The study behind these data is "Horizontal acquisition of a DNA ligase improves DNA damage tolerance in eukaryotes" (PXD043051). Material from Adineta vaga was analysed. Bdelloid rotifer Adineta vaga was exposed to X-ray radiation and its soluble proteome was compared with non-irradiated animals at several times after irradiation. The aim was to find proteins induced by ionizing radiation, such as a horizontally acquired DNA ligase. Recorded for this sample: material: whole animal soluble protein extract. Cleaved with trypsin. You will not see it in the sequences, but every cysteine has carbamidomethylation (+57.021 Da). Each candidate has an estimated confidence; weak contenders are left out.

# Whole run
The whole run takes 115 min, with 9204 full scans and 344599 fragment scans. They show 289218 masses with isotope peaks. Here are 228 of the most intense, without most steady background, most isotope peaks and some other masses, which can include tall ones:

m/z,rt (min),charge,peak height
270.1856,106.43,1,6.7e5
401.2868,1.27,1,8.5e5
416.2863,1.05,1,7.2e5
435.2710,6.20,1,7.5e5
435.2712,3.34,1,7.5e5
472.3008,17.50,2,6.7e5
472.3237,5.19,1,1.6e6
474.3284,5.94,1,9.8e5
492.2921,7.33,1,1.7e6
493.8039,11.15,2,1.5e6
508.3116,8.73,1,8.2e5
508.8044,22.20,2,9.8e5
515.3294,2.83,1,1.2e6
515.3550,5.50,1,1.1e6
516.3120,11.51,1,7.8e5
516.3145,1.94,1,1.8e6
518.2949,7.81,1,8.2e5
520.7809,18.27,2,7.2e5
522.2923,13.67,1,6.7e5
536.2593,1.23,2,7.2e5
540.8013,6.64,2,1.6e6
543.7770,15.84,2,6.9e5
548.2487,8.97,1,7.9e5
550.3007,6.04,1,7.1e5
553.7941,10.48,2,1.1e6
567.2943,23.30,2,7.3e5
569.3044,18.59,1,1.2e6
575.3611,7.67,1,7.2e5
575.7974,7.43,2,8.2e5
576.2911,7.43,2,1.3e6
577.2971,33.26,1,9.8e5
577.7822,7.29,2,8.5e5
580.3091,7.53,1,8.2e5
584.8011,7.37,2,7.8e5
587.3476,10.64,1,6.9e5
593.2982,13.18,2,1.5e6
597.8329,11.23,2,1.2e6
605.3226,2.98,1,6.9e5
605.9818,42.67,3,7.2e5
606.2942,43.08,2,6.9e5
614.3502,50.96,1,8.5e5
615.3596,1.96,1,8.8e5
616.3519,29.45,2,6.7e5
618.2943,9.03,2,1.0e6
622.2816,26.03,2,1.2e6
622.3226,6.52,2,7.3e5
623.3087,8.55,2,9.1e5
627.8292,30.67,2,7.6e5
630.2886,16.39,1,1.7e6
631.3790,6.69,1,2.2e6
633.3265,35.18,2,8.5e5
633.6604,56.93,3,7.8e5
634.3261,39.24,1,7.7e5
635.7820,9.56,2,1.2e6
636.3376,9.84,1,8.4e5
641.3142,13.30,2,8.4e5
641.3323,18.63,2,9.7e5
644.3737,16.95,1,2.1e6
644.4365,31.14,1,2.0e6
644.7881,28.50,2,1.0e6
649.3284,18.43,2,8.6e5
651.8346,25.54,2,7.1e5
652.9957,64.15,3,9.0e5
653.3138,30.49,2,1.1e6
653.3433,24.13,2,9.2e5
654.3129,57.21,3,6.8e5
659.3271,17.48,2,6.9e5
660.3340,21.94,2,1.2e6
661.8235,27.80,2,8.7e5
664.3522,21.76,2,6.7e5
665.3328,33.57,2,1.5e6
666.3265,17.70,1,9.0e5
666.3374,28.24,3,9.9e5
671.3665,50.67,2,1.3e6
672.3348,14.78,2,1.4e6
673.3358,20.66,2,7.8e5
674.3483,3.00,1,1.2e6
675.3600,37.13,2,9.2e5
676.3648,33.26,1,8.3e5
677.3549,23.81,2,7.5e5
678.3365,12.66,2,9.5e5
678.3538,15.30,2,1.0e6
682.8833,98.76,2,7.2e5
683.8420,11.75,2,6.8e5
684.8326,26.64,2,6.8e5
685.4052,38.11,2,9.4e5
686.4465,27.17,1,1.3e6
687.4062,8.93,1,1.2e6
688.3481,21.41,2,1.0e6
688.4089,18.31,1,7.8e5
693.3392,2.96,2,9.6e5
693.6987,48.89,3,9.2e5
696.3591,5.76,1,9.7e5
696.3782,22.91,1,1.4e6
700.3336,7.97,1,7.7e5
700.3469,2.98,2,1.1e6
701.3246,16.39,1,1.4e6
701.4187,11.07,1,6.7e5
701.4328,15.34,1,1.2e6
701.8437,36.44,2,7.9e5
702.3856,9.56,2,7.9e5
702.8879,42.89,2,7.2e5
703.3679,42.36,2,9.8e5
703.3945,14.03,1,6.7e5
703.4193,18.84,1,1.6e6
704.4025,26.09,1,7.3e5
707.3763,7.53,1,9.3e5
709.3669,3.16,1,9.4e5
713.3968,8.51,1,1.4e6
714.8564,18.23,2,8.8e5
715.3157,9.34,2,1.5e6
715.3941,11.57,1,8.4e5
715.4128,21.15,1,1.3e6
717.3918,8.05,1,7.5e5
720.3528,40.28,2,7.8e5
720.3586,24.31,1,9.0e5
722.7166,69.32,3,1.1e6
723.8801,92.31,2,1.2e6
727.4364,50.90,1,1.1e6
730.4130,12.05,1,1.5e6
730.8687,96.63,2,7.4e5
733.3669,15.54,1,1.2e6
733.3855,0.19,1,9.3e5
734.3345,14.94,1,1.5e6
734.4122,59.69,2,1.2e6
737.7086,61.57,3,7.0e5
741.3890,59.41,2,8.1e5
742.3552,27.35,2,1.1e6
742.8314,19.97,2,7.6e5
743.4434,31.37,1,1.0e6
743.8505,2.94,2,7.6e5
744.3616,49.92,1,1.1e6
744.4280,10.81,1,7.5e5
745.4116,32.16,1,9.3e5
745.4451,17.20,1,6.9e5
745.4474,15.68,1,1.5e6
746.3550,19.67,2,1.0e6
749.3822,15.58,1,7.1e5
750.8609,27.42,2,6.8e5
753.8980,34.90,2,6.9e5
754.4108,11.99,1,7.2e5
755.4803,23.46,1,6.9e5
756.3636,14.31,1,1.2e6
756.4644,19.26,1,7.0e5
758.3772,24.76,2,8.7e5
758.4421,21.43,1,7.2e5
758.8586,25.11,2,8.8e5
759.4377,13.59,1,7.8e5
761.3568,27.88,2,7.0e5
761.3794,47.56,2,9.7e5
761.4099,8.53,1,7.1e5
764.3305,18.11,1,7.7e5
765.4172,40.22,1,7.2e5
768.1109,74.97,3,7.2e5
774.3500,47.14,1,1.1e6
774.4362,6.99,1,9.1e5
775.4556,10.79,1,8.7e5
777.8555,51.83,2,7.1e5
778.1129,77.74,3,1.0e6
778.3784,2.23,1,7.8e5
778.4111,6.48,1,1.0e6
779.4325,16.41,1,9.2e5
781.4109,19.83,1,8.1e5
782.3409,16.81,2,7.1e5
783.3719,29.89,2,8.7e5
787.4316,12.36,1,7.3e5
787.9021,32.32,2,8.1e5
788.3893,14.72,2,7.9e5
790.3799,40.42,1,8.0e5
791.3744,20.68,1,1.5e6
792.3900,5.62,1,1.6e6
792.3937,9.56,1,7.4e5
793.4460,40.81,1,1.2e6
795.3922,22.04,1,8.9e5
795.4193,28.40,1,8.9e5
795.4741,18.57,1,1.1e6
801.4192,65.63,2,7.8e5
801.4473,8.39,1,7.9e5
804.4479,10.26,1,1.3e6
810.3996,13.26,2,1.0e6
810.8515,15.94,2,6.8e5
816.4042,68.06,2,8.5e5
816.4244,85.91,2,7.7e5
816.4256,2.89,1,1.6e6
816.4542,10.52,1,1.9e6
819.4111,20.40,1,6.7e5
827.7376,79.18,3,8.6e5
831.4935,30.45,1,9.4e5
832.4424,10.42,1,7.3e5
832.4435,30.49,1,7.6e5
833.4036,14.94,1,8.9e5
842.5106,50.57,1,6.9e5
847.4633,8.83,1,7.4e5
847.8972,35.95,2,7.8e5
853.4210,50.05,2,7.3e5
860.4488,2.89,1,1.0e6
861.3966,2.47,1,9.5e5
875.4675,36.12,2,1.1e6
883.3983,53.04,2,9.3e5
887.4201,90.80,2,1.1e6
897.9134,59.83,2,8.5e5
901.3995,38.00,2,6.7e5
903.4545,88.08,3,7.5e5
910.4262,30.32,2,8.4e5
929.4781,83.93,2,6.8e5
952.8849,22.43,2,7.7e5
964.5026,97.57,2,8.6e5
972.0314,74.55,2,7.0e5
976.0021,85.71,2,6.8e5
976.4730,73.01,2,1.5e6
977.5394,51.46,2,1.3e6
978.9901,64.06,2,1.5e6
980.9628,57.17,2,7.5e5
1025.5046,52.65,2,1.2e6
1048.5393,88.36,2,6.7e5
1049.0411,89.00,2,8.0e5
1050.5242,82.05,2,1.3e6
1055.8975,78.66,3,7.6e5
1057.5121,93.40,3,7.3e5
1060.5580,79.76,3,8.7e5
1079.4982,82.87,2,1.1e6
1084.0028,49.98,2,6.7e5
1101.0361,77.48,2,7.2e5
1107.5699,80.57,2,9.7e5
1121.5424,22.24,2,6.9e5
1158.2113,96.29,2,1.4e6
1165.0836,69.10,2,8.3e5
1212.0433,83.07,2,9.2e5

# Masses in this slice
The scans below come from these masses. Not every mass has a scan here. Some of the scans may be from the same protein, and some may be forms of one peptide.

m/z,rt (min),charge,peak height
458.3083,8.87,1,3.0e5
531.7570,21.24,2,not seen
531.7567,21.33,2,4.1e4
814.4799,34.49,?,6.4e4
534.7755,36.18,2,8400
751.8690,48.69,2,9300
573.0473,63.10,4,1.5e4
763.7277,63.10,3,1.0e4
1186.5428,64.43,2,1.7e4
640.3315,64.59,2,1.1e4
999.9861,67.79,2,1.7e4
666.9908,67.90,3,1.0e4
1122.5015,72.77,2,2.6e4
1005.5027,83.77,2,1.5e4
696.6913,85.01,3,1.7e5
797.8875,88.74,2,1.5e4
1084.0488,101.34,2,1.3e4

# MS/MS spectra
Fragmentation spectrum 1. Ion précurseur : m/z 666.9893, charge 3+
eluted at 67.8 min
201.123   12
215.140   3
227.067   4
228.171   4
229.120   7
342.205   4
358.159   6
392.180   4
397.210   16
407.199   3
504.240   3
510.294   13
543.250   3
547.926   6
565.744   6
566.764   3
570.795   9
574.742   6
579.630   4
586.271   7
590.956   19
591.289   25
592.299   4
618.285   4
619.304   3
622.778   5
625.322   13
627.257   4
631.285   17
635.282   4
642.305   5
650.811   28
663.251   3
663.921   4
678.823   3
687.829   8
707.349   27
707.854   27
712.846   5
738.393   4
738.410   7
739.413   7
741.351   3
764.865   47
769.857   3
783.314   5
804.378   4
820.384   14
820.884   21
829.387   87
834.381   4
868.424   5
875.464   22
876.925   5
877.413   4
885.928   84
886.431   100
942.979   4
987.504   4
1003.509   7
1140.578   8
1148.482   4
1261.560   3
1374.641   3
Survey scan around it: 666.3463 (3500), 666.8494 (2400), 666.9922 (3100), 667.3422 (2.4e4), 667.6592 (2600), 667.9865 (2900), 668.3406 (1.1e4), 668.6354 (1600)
ID: DIIEDICHQHLDLYSK
Confidence: confident
From: Cyclin-K (JYZ213_LOCUS16616, A0A814HL46, Adineta steineri)
Explained peaks: 201.123 = a2+ | 229.120 = b2+ | 342.205 = b3+ | 358.159 = int. IED | 392.180 = int. DLY | 397.210 = y3+ | 510.294 = y4+ | 570.795 = y9++ | 586.271 = b5+ | 590.956 = y14+++ | 591.289 = y14+++ 13C | 622.778 = b10-NH3++ | 625.322 = y5+ | 631.285 = b10++ | 642.305 = y10-NH3++ | 650.811 = y10++ | 678.823 = b11-H2O++ | 687.829 = b11++ | 707.349 = y11++ | 707.854 = y11++ 13C | 738.410 = y6+ | 764.865 = y12++ | 820.384 = y13-H2O++ | 820.884 = y13-NH3++ | 829.387 = y13++ | 875.464 = y7+ | 876.925 = y14-H2O++ | 877.413 = y14-NH3++ | 885.928 = y14++ | 886.431 = y14++ 13C | 1003.509 = y8+ | 1140.578 = y9+ | 1261.560 = b10+ | 1374.641 = b11+

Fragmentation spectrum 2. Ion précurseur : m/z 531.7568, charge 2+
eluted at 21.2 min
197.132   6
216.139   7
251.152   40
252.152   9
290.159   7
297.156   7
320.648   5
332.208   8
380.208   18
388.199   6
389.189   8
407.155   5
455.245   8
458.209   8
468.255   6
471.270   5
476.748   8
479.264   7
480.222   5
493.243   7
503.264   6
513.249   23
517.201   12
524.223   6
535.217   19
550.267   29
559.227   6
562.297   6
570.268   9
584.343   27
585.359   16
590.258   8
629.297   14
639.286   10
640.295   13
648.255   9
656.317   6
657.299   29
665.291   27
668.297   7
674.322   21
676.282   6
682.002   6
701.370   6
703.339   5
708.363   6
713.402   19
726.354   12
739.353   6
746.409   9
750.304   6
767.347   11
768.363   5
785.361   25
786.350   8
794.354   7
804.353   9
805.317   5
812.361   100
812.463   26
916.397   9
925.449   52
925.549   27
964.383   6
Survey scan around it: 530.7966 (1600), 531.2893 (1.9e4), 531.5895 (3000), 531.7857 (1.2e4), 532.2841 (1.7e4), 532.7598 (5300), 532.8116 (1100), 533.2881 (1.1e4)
ID: HLFDGAQM[+15.9949]K
Confidence: confident
From: Fumarylacetoacetase (OXD698_LOCUS14607, A0A818XBQ4, Adineta steineri)
Explained peaks: 251.152 = b2+ | 380.208 = b3-H2O+ | 493.243 = y4+ | 513.249 = b4+ | 550.267 = y5+ | 570.268 = b5+ | 648.255 = y6-NH3+ | 665.291 = y6+ | 794.354 = y7-H2O+ | 812.361 = y7+ | 916.397 = b8+ | 925.449 = y8+

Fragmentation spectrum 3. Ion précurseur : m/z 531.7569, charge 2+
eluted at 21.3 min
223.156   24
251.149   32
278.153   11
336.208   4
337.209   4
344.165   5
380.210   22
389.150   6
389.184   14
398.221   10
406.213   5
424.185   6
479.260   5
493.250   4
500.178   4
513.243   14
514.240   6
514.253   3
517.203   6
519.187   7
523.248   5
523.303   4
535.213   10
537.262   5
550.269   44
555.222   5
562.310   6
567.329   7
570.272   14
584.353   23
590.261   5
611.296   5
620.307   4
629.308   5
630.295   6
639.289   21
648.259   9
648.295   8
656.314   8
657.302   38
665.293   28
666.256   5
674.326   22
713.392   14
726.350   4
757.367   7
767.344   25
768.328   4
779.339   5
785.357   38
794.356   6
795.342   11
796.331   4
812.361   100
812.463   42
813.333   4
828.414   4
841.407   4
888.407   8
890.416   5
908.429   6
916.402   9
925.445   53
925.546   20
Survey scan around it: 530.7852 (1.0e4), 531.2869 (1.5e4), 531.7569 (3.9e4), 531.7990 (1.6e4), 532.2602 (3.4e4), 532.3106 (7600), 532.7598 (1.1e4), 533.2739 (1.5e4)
Same precursor as scan 2 and at about the same time. Recurring here: scan 2's b4+, b5+, b8+, y4+, y5+, y6+, y7+ and y8+.
ID: HLFDGAQM[+15.9949]K
Confidence: confident
From: Fumarylacetoacetase (OXD698_LOCUS14607, A0A818XBQ4, Adineta steineri)
Explained peaks: 223.156 = a2+ | 251.149 = b2+ | 380.210 = b3-H2O+ | 398.221 = b3+ | 493.250 = y4+ | 513.243 = b4+ | 523.248 = p-NH3++ | 550.269 = y5+ | 570.272 = b5+ | 648.259 = y6-NH3+ | 665.293 = y6+ | 794.356 = y7-H2O+ | 795.342 = y7-NH3+ | 812.361 = y7+ | 888.407 = a8+ | 908.429 = y8-NH3+ | 916.402 = b8+ | 925.445 = y8+

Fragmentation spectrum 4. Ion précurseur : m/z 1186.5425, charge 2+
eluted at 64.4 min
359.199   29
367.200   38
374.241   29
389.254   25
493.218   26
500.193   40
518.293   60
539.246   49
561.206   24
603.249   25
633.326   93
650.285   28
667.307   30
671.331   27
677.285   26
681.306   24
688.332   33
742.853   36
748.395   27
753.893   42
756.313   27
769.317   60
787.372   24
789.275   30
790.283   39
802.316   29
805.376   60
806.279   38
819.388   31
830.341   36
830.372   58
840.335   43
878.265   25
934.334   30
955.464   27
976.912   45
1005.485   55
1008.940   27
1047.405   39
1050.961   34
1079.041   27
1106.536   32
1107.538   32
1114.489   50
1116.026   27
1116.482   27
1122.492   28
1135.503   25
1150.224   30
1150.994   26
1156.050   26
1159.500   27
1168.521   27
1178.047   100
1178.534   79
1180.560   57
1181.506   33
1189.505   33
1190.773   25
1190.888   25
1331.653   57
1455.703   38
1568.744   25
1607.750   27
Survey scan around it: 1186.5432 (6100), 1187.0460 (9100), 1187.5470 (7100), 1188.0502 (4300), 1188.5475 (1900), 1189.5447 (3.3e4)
ID: KFLEDGDTVTM[+15.9949]TGFYQGN[+0.9840]GFK
Confidence: possible
From: Fumarylacetoacetase (OXD698_LOCUS14607, A0A818XBQ4, Adineta steineri), if the peptide is right
Explained peaks: 389.254 = b3+ | 518.293 = b4+ | 633.326 = b5+ | 787.372 = b7-H2O+ | 805.376 = b7+ | 1005.485 = b9+ | 1106.536 = b10+ | 1107.538 = b10+ 13C | 1122.492 = y20++

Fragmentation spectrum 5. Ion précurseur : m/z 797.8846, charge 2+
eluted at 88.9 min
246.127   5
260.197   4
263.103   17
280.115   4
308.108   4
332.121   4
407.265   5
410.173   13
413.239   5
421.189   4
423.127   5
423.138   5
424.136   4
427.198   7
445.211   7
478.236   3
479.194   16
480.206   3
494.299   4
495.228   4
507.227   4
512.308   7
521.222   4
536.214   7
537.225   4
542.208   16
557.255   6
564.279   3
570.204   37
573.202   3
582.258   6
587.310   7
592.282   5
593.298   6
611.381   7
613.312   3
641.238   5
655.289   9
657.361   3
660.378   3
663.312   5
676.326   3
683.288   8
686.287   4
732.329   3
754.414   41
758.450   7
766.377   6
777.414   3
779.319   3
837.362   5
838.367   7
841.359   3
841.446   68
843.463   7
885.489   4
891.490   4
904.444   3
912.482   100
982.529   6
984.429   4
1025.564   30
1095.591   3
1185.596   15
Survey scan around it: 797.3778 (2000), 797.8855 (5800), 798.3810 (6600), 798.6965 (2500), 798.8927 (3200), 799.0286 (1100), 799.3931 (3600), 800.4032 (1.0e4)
ID: FDFCIASPYSFLK
Confidence: confident
From: Cyclin-K (JYZ213_LOCUS16616, A0A814HL46, Adineta steineri)
Explained peaks: 260.197 = y2+ | 263.103 = b2+ | 308.108 = int. FC | 407.265 = y3+ | 410.173 = b3+ | 421.189 = int. FCI | 494.299 = y4+ | 495.228 = int. PYSF | 536.214 = int. DFCI | 542.208 = a4+ | 570.204 = b4+ | 593.298 = y10++ | 655.289 = a5+ | 657.361 = y5+ | 683.288 = b5+ | 754.414 = y6+ | 841.359 = b7+ | 841.446 = y7+ | 912.482 = y8+ | 1025.564 = y9+ | 1185.596 = y10+

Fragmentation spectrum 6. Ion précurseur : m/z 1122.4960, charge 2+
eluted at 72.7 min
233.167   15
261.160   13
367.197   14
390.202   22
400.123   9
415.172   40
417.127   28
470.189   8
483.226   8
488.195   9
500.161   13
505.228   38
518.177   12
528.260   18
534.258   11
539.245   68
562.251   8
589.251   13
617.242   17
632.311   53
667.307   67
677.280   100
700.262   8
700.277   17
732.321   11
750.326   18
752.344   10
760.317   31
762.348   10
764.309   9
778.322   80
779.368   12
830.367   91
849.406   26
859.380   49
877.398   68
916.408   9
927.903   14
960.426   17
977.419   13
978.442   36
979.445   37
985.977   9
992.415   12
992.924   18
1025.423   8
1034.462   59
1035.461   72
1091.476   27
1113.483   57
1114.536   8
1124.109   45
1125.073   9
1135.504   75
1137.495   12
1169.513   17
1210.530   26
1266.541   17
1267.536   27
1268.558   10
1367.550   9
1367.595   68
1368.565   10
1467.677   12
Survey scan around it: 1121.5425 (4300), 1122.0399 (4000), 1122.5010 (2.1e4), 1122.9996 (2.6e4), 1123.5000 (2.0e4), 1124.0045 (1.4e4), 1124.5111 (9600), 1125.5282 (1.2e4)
ID: FLEDGDTVTM[+15.9949]TGFYQGN[+0.9840]GFK
Confidence: possible
Other possibilities: FLEDGDTVTM[+15.9949]TGFYQ[+0.9840]GNGFK, unlikely
From: Fumarylacetoacetase (OXD698_LOCUS14607, A0A818XBQ4, Adineta steineri), if the peptide is right
Explained peaks (top candidate): 233.167 = a2+ | 261.160 = b2+ | 390.202 = b3+ | 417.127 = int. EDGD | 505.228 = b4+ | 534.258 = a5+ | 562.251 = b5+ | 677.280 = b6+ | 750.326 = a7+ | 760.317 = b7-H2O+ | 778.322 = b7+ | 859.380 = b8-H2O+ | 877.398 = b8+ | 927.903 = y17++ | 960.426 = b9-H2O+ | 978.442 = b9+ | 979.445 = b9+ 13C | 992.415 = y18++ | 992.924 = y18++ 13C | 1113.483 = p-H2O++ | 1266.541 = y11+ | 1367.595 = y12+

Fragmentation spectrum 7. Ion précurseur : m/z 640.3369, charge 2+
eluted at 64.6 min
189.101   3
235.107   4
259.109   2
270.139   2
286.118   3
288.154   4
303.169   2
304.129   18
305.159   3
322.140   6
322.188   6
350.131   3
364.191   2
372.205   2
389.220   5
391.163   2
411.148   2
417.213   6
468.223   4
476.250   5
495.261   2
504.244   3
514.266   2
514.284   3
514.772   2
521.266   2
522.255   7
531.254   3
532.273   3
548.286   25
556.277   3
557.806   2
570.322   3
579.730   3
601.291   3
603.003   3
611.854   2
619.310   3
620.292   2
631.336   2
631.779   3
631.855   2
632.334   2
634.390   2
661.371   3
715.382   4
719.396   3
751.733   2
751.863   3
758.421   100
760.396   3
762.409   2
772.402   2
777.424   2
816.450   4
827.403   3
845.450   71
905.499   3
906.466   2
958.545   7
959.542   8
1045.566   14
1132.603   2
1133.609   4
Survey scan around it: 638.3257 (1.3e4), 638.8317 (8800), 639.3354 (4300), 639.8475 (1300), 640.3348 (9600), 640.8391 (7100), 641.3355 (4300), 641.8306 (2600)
ID: no peptide assigned

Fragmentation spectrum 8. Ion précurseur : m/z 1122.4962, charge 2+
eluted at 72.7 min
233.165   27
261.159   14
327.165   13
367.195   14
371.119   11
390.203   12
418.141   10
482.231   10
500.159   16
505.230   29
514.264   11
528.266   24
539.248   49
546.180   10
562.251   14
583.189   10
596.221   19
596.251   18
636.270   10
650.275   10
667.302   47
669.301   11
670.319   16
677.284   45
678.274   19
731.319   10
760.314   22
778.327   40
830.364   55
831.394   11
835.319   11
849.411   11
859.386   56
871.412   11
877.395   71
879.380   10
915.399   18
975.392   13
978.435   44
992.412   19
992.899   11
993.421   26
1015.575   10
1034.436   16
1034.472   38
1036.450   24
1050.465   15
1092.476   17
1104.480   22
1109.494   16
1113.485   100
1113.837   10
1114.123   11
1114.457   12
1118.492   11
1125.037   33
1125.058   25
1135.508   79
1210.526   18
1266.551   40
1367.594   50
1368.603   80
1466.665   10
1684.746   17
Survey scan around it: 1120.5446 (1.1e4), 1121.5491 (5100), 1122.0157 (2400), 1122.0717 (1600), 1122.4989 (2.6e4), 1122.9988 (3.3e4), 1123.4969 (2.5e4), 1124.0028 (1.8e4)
ID: FLEDGDTVTM[+15.9949]TGFYQGN[+0.9840]GFK
Confidence: possible
Other possibilities: FLEDGDTVTM[+15.9949]TGFYQ[+0.9840]GNGFK, unlikely
From: Fumarylacetoacetase (OXD698_LOCUS14607, A0A818XBQ4, Adineta steineri), if the peptide is right
Explained peaks (top candidate): 233.165 = a2+ | 261.159 = b2+ | 390.203 = b3+ | 505.230 = b4+ | 562.251 = b5+ | 677.284 = b6+ | 760.314 = b7-H2O+ | 778.327 = b7+ | 859.386 = b8-H2O+ | 877.395 = b8+ | 978.435 = b9+ | 992.412 = y18++ | 1113.485 = p-H2O++ | 1266.551 = y11+ | 1367.594 = y12+ | 1368.603 = y12+ 13C | 1466.665 = y13+

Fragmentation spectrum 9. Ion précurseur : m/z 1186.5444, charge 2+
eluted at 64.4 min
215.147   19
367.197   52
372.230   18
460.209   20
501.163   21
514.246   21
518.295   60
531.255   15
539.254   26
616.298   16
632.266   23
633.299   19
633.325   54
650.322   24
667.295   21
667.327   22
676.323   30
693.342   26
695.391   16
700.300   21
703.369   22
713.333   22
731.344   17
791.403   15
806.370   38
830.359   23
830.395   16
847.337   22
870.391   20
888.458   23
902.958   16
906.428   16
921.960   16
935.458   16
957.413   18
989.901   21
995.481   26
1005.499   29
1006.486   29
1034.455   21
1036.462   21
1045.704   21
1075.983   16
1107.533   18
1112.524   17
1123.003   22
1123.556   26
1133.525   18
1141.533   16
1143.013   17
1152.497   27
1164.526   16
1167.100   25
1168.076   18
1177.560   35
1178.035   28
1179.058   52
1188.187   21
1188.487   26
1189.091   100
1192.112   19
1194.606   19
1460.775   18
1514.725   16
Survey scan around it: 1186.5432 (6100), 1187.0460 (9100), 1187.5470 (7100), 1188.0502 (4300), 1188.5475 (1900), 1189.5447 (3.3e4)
ID: KFLEDGDTVTM[+15.9949]TGFYQGNGFK isolated at M+1
Confidence: possible
Other possibilities: KFLEDGDTVTM[+15.9949]TGFYQGN[+0.9840]GFK, unlikely
From: Fumarylacetoacetase (OXD698_LOCUS14607, A0A818XBQ4, Adineta steineri), if the peptide is right
Explained peaks (top candidate): 372.230 = b3-NH3+ | 518.295 = b4+ | 616.298 = b5-NH3+ | 633.299 = y6-NH3+ | 633.325 = b5+ | 650.322 = y6+ | 906.428 = b8+ | 1005.499 = b9+

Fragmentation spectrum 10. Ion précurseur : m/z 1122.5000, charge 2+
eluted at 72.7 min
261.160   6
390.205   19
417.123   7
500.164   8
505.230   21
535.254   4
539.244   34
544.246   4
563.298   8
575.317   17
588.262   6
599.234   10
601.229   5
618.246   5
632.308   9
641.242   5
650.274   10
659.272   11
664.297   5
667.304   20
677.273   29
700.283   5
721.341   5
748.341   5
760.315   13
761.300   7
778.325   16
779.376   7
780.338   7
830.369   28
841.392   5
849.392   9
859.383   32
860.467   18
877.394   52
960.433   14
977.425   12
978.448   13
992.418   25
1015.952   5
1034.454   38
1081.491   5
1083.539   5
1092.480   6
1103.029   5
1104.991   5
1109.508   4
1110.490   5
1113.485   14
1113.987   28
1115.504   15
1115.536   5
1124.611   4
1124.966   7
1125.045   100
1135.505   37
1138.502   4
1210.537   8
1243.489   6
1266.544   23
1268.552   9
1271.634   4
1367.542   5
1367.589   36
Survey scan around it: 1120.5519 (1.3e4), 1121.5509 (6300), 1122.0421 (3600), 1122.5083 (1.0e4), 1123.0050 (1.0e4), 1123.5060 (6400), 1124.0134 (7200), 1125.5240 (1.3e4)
ID: FLEDGDTVTM[+15.9949]TGFYQGN[+0.9840]GFK
Confidence: likely
Other possibilities: FLEDGDTVTM[+15.9949]TGFYQ[+0.9840]GNGFK, unlikely
From: Fumarylacetoacetase (OXD698_LOCUS14607, A0A818XBQ4, Adineta steineri), if the peptide is right
Explained peaks (top candidate): 261.160 = b2+ | 390.205 = b3+ | 417.123 = int. EDGD | 505.230 = b4+ | 544.246 = b5-H2O+ | 659.272 = b6-H2O+ | 677.273 = b6+ | 760.315 = b7-H2O+ | 778.325 = b7+ | 859.383 = b8-H2O+ | 877.394 = b8+ | 960.433 = b9-H2O+ | 978.448 = b9+ | 992.418 = y18++ | 1113.485 = p-H2O++ | 1113.987 = p-NH3++ | 1266.544 = y11+ | 1367.589 = y12+

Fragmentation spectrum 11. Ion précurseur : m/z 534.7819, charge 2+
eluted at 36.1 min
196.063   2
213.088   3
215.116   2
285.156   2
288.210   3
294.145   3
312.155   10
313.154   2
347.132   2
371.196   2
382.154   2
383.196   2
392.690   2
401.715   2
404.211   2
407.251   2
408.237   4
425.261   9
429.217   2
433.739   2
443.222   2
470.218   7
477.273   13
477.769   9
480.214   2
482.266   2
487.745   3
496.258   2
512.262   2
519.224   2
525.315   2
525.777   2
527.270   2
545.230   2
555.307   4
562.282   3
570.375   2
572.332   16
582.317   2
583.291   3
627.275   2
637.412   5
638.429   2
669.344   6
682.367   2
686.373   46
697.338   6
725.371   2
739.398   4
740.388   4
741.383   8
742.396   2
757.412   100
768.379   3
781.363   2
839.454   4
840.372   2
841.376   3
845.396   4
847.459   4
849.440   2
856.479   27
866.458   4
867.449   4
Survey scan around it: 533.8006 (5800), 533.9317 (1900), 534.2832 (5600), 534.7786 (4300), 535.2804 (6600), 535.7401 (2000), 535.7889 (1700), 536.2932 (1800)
ID: DPVANFHLR
Confidence: confident
From: Malonyl-CoA decarboxylase (EDS130_LOCUS19722, A0A814NRW0, Adineta ricciae)
Explained peaks: 213.088 = b2+ | 285.156 = int. VAN | 294.145 = b3-H2O+ | 312.155 = b3+ | 383.196 = b4+ | 407.251 = y3-H2O+ | 408.237 = y3-NH3+ | 425.261 = y3+ | 470.218 = int. ANFH | 477.273 = y8++ | 480.214 = b5-NH3+ | 512.262 = int. NFHL | 525.777 = p-H2O++ | 555.307 = y4-NH3+ | 572.332 = y4+ | 627.275 = b6-NH3+ | 669.344 = y5-NH3+ | 686.373 = y5+ | 740.388 = y6-NH3+ | 757.412 = y6+ | 781.363 = b7+ | 839.454 = y7-NH3+ | 856.479 = y7+

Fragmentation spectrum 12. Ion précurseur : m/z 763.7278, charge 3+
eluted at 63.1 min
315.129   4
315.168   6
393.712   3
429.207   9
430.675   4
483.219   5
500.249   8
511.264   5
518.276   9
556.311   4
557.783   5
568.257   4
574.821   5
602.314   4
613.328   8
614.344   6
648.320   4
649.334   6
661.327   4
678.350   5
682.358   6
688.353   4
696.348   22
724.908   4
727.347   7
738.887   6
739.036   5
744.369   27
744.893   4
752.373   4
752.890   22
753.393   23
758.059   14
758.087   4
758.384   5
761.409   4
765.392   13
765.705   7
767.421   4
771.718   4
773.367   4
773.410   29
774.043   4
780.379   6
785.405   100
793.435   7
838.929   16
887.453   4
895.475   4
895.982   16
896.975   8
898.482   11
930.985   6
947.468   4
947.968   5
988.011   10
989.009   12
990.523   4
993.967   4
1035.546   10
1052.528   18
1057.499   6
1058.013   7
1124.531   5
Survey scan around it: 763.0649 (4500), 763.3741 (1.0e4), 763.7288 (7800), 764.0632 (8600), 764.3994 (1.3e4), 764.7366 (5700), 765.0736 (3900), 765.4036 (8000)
ID: GKENALMPNWLHLPVGYHGR
Confidence: confident
From: Fumarylacetoacetase (OXD698_LOCUS14607, A0A818XBQ4, Adineta steineri)
Explained peaks: 315.129 = int. ENA | 315.168 = b3+ | 429.207 = b4+ | 483.219 = b5-NH3+ | 500.249 = b5+ | 511.264 = int. PNWL | 518.276 = y9++ | 574.821 = y10++ | 613.328 = b6+ | 688.353 = y6+ | 696.348 = b12++ | 727.347 = b7-NH3+ | 744.369 = b7+ | 752.890 = b13++ | 753.393 = b13++ 13C | 758.059 = p-NH3+++ | 761.409 = int. PNWLHL | 773.410 = y13++ | 785.405 = y7+ | 838.929 = y14++ | 895.475 = y15++ | 898.482 = y8+ | 930.985 = y16++ | 988.011 = y17++ | 1035.546 = y9+ | 1052.528 = y18++ | 1124.531 = b10-NH3+

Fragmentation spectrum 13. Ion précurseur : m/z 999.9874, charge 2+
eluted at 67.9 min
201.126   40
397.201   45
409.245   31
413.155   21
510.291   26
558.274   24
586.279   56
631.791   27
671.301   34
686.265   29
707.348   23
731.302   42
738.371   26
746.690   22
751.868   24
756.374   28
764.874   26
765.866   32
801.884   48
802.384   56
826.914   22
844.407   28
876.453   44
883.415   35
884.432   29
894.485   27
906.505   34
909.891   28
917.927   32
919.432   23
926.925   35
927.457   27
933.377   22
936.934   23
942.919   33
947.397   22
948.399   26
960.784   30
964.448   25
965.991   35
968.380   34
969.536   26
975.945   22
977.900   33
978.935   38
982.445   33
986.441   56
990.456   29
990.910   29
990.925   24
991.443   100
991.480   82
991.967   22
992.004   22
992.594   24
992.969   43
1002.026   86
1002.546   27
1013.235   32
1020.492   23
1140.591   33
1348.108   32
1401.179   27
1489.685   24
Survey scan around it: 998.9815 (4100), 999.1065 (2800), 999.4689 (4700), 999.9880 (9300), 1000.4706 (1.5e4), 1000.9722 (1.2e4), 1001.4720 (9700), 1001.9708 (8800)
The same neutral mass as scan 1, in a different charge state and at about the same time. Shared peaks include scan 1's b5+, y3+, y4+, y9+, y11++ and y12++.
ID: DIIEDICHQHLDLYSK
Confidence: probable
From: Cyclin-K (JYZ213_LOCUS16616, A0A814HL46, Adineta steineri)
Explained peaks: 201.126 = a2+ | 397.201 = y3+ | 510.291 = y4+ | 558.274 = a5+ | 586.279 = b5+ | 707.348 = y11++ | 764.874 = y12++ | 801.884 = b13++ | 802.384 = b13++ 13C | 883.415 = b14++ | 917.927 = b15-H2O++ | 926.925 = b15++ | 991.480 = p-NH3++ | 1140.591 = y9+ | 1489.685 = b12+

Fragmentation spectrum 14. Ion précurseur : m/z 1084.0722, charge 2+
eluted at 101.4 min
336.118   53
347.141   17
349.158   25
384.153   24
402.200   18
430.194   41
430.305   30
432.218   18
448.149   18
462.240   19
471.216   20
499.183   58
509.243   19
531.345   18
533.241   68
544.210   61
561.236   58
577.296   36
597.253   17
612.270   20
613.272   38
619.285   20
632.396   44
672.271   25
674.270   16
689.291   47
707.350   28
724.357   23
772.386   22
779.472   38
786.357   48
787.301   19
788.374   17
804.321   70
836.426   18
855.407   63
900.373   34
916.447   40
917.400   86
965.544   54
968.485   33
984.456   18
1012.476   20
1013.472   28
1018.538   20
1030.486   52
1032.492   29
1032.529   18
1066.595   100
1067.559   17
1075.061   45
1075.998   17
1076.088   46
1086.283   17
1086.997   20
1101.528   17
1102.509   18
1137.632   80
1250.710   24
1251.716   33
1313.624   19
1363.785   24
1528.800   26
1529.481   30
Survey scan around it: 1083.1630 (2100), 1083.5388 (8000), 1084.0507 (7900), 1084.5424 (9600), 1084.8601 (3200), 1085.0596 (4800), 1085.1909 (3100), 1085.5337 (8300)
ID: MSDNLQDLLATWFTTGLLK
Confidence: probable
From: Malonyl-CoA decarboxylase (EDS130_LOCUS19722, A0A814NRW0, Adineta ricciae)
Explained peaks: 430.194 = int. SDNL | 430.305 = y4+ | 448.149 = b4+ | 471.216 = int. DNLQ | 531.345 = y5+ | 533.241 = a5+ | 544.210 = b5-NH3+ | 561.236 = b5+ | 632.396 = y6+ | 672.271 = b6-NH3+ | 689.291 = b6+ | 779.472 = y7+ | 787.301 = b7-NH3+ | 804.321 = b7+ | 900.373 = b8-NH3+ | 917.400 = b8+ | 965.544 = y8+ | 1012.476 = b9-H2O+ | 1013.472 = b9-NH3+ | 1018.538 = y18++ | 1030.486 = b9+ | 1066.595 = y9+ | 1075.061 = p-H2O++ | 1101.528 = b10+ | 1137.632 = y10+ | 1250.710 = y11+ | 1251.716 = y11+ 13C | 1363.785 = y12+
Likely also present: DGYYIGGQCAIIMFDVTSR (2+, m/z 1083.50): 336.118 = b3+ | 499.183 = b4+ | 577.296 = y5+ | 612.270 = b5+ | 724.357 = y6+ | 855.407 = y7+ | 968.485 = y8+

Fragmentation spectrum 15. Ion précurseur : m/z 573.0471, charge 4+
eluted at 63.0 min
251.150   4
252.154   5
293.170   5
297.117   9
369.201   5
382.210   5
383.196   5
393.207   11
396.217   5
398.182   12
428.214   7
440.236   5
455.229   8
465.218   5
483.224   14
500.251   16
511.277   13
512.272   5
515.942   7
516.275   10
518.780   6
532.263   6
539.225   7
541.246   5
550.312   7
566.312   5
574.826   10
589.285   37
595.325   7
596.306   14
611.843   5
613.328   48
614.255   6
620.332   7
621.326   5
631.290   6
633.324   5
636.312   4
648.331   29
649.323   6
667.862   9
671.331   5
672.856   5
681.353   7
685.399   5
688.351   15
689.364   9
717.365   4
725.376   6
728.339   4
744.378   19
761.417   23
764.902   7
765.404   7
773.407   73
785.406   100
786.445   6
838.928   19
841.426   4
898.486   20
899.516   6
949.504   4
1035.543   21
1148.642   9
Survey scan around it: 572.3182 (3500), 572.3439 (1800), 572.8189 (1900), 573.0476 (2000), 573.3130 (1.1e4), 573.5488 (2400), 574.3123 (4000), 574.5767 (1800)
Same neutral mass as scan 12, in a different charge state and at about the same time. The peaks in common include scan 12's b7+, y6+, y7+, y8+, y9+, y10++, y13++ and y14++.
ID: GKENALMPNWLHLPVGYHGR
Confidence: confident
From: Fumarylacetoacetase (OXD698_LOCUS14607, A0A818XBQ4, Adineta steineri)
Explained peaks: 251.150 = int. LH | 369.201 = y3+ | 393.207 = y7++ | 398.182 = int. PNW | 428.214 = int. ENAL | 483.224 = b5-NH3+ | 500.251 = b5+ | 515.942 = y13+++ | 516.275 = y13+++ 13C | 532.263 = y4+ | 550.312 = int. WLHL | 566.312 = y10-NH3++ | 574.826 = y10++ | 589.285 = y5+ | 595.325 = b6-H2O+ | 596.306 = b6-NH3+ | 613.328 = b6+ | 648.331 = int. PNWLH | 667.862 = y11++ | 671.331 = y6-NH3+ | 688.351 = y6+ | 744.378 = b7+ | 764.902 = y13-NH3++ | 765.404 = y13-NH3++ 13C | 773.407 = y13++ | 785.406 = y7+ | 838.928 = y14++ | 841.426 = b8+ | 898.486 = y8+ | 1035.543 = y9+ | 1148.642 = y10+

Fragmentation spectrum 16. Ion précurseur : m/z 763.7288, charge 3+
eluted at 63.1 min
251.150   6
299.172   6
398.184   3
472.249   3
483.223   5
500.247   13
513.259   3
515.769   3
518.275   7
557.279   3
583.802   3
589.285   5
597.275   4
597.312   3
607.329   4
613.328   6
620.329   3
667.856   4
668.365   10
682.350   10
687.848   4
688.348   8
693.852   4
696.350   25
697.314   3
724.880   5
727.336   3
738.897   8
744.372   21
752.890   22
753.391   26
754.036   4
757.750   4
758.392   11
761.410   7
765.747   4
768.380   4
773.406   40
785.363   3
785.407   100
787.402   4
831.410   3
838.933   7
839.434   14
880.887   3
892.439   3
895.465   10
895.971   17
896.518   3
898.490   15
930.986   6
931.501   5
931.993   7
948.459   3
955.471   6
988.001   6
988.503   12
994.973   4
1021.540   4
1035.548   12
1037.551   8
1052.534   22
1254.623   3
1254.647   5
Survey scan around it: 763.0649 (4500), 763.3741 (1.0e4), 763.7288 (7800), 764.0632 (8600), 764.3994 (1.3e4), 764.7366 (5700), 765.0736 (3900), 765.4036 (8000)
The same precursor as scan 12 and at about the same time. The peaks in common include scan 12's y9+, y9++, y13++, y14++, y15++, y16++, y17++ and y18++.
ID: GKENALMPNWLHLPVGYHGR
Confidence: confident
From: Fumarylacetoacetase (OXD698_LOCUS14607, A0A818XBQ4, Adineta steineri)
Explained peaks: 251.150 = int. LH | 299.172 = int. NAL | 398.184 = int. PNW | 472.249 = a5+ | 483.223 = b5-NH3+ | 500.247 = b5+ | 518.275 = y9++ | 589.285 = y5+ | 613.328 = b6+ | 667.856 = y11++ | 687.848 = b12-NH3++ | 688.348 = y6+ | 696.350 = b12++ | 724.880 = y12++ | 727.336 = b7-NH3+ | 744.372 = b7+ | 752.890 = b13++ | 753.391 = b13++ 13C | 761.410 = int. PNWLHL | 768.380 = y7-NH3+ | 773.406 = y13++ | 785.407 = y7+ | 838.933 = y14++ | 895.465 = y15++ | 895.971 = y15++ 13C | 898.490 = y8+ | 930.986 = y16++ | 955.471 = b9+ | 988.001 = y17++ | 988.503 = y17++ 13C | 1035.548 = y9+ | 1052.534 = y18++ | 1254.623 = b11+

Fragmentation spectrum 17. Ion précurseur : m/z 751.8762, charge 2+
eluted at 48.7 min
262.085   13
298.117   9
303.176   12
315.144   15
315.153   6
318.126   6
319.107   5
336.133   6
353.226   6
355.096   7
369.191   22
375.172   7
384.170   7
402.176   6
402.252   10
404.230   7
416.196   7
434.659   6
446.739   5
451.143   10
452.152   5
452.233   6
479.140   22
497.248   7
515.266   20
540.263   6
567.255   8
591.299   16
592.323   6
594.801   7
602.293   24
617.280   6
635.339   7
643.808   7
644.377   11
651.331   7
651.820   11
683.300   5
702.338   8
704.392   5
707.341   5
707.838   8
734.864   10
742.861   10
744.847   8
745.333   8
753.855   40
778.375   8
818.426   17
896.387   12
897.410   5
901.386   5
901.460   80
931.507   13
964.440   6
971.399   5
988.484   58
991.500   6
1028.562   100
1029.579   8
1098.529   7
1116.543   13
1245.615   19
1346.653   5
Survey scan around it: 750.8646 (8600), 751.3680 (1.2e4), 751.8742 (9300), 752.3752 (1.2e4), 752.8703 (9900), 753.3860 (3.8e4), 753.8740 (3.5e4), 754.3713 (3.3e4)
ID: VTWQSPCEIVQR
Confidence: confident
From: Malonyl-CoA decarboxylase (EDS130_LOCUS19722, A0A814NRW0, Adineta ricciae)
Explained peaks: 303.176 = y2+ | 369.191 = b3-H2O+ | 384.170 = int. WQS-H2O | 402.176 = int. WQS | 402.252 = y3+ | 416.196 = int. TWQ | 497.248 = b4-H2O+ | 515.266 = b4+ | 602.293 = b5+ | 644.377 = y5+ | 651.820 = y10++ | 702.338 = y11++ | 742.861 = p-H2O++ | 901.460 = y7+ | 971.399 = b8-NH3+ | 988.484 = y8+ | 1098.529 = y9-H2O+ | 1116.543 = y9+

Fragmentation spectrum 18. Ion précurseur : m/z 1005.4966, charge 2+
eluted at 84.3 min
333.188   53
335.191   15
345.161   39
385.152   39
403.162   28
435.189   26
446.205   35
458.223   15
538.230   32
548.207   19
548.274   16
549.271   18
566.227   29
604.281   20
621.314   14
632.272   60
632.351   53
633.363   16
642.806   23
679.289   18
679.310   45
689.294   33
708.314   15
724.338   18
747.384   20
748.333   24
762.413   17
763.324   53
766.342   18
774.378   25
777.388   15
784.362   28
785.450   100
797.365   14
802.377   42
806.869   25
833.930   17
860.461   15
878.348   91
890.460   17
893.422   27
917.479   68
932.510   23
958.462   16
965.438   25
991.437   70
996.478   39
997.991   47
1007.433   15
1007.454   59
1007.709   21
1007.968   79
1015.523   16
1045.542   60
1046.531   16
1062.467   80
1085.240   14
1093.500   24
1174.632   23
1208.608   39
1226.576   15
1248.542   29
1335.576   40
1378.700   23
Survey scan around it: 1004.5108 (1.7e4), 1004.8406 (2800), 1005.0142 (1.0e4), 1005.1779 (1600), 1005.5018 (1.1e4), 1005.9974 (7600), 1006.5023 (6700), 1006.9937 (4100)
ID: CALTGEGLYQGLDWIASR
Confidence: confident
From: Uncharacterized protein (EDS130_LOCUS218, A0A813MF24, Adineta ricciae)
Explained peaks: 333.188 = y3+ | 345.161 = b3+ | 446.205 = b4+ | 632.272 = b6+ | 632.351 = y5+ | 689.294 = b7+ | 747.384 = y6+ | 774.378 = y14-NH3++ | 784.362 = b8-H2O+ | 802.377 = b8+ | 860.461 = y7+ | 917.479 = y8+ | 965.438 = b9+ | 996.478 = p-H2O++ | 1045.542 = y9+ | 1093.500 = b10+ | 1208.608 = y10+ | 1378.700 = y12+

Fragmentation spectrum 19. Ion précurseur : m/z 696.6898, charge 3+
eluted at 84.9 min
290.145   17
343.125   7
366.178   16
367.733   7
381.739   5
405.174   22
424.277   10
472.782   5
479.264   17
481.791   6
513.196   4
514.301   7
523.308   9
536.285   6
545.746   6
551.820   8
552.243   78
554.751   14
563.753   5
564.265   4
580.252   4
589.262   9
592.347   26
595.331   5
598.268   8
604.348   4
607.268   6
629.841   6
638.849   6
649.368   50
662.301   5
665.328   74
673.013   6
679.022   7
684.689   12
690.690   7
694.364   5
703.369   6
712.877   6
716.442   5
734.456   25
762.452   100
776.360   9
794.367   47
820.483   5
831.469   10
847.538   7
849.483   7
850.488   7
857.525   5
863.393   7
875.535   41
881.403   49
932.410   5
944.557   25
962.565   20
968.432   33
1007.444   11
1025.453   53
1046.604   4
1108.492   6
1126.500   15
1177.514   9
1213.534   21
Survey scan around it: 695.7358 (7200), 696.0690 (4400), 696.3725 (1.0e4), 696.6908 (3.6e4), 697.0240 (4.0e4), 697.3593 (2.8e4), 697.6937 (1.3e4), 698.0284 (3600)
ID: unknown

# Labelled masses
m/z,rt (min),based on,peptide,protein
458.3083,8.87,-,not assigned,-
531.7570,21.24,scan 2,HLFDGAQM[+15.9949]K,Fumarylacetoacetase (A0A818XBQ4)
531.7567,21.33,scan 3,HLFDGAQM[+15.9949]K,Fumarylacetoacetase (A0A818XBQ4)
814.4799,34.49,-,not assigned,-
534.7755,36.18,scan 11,DPVANFHLR,Malonyl-CoA decarboxylase (A0A814NRW0)
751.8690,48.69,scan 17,VTWQSPCEIVQR,Malonyl-CoA decarboxylase (A0A814NRW0)
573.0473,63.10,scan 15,GKENALMPNWLHLPVGYHGR,Fumarylacetoacetase (A0A818XBQ4)
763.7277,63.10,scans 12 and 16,GKENALMPNWLHLPVGYHGR,Fumarylacetoacetase (A0A818XBQ4)
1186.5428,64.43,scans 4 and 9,KFLEDGDTVTM[+15.9949]TGFYQGNGFK isolated at M+1 (uncertain),"Fumarylacetoacetase (A0A818XBQ4), if the peptide is right"
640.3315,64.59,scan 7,not assigned,-
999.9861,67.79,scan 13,DIIEDICHQHLDLYSK,Cyclin-K (A0A814HL46)
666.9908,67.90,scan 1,DIIEDICHQHLDLYSK,Cyclin-K (A0A814HL46)
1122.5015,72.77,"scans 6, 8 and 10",FLEDGDTVTM[+15.9949]TGFYQGN[+0.9840]GFK (uncertain),"Fumarylacetoacetase (A0A818XBQ4), if the peptide is right"
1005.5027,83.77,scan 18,CALTGEGLYQGLDWIASR,Uncharacterized protein (A0A813MF24)
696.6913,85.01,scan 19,not assigned,-
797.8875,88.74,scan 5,FDFCIASPYSFLK,Cyclin-K (A0A814HL46)
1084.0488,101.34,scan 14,MSDNLQDLLATWFTTGLLK,Malonyl-CoA decarboxylase (A0A814NRW0)

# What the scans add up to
- Scans 1, 5 and 13: 2 peptides of Cyclin-K (JYZ213_LOCUS16616, A0A814HL46, Adineta steineri). These scans cover residues 136-148 and 230-245 of its 627 residues.
- Scans 2, 3, 12, 15 and 16: 2 peptides of Fumarylacetoacetase (OXD698_LOCUS14607, A0A818XBQ4, Adineta steineri). These scans cover residues 48-56 and 143-162 of its 421 residues. Scans 4, 6, 8, 9 and 10 may belong here too.
- Scans 11, 14 and 17: 3 peptides of Malonyl-CoA decarboxylase (EDS130_LOCUS19722, A0A814NRW0, Adineta ricciae). These scans cover residues 128-146, 150-161 and 360-368 of its 428 residues.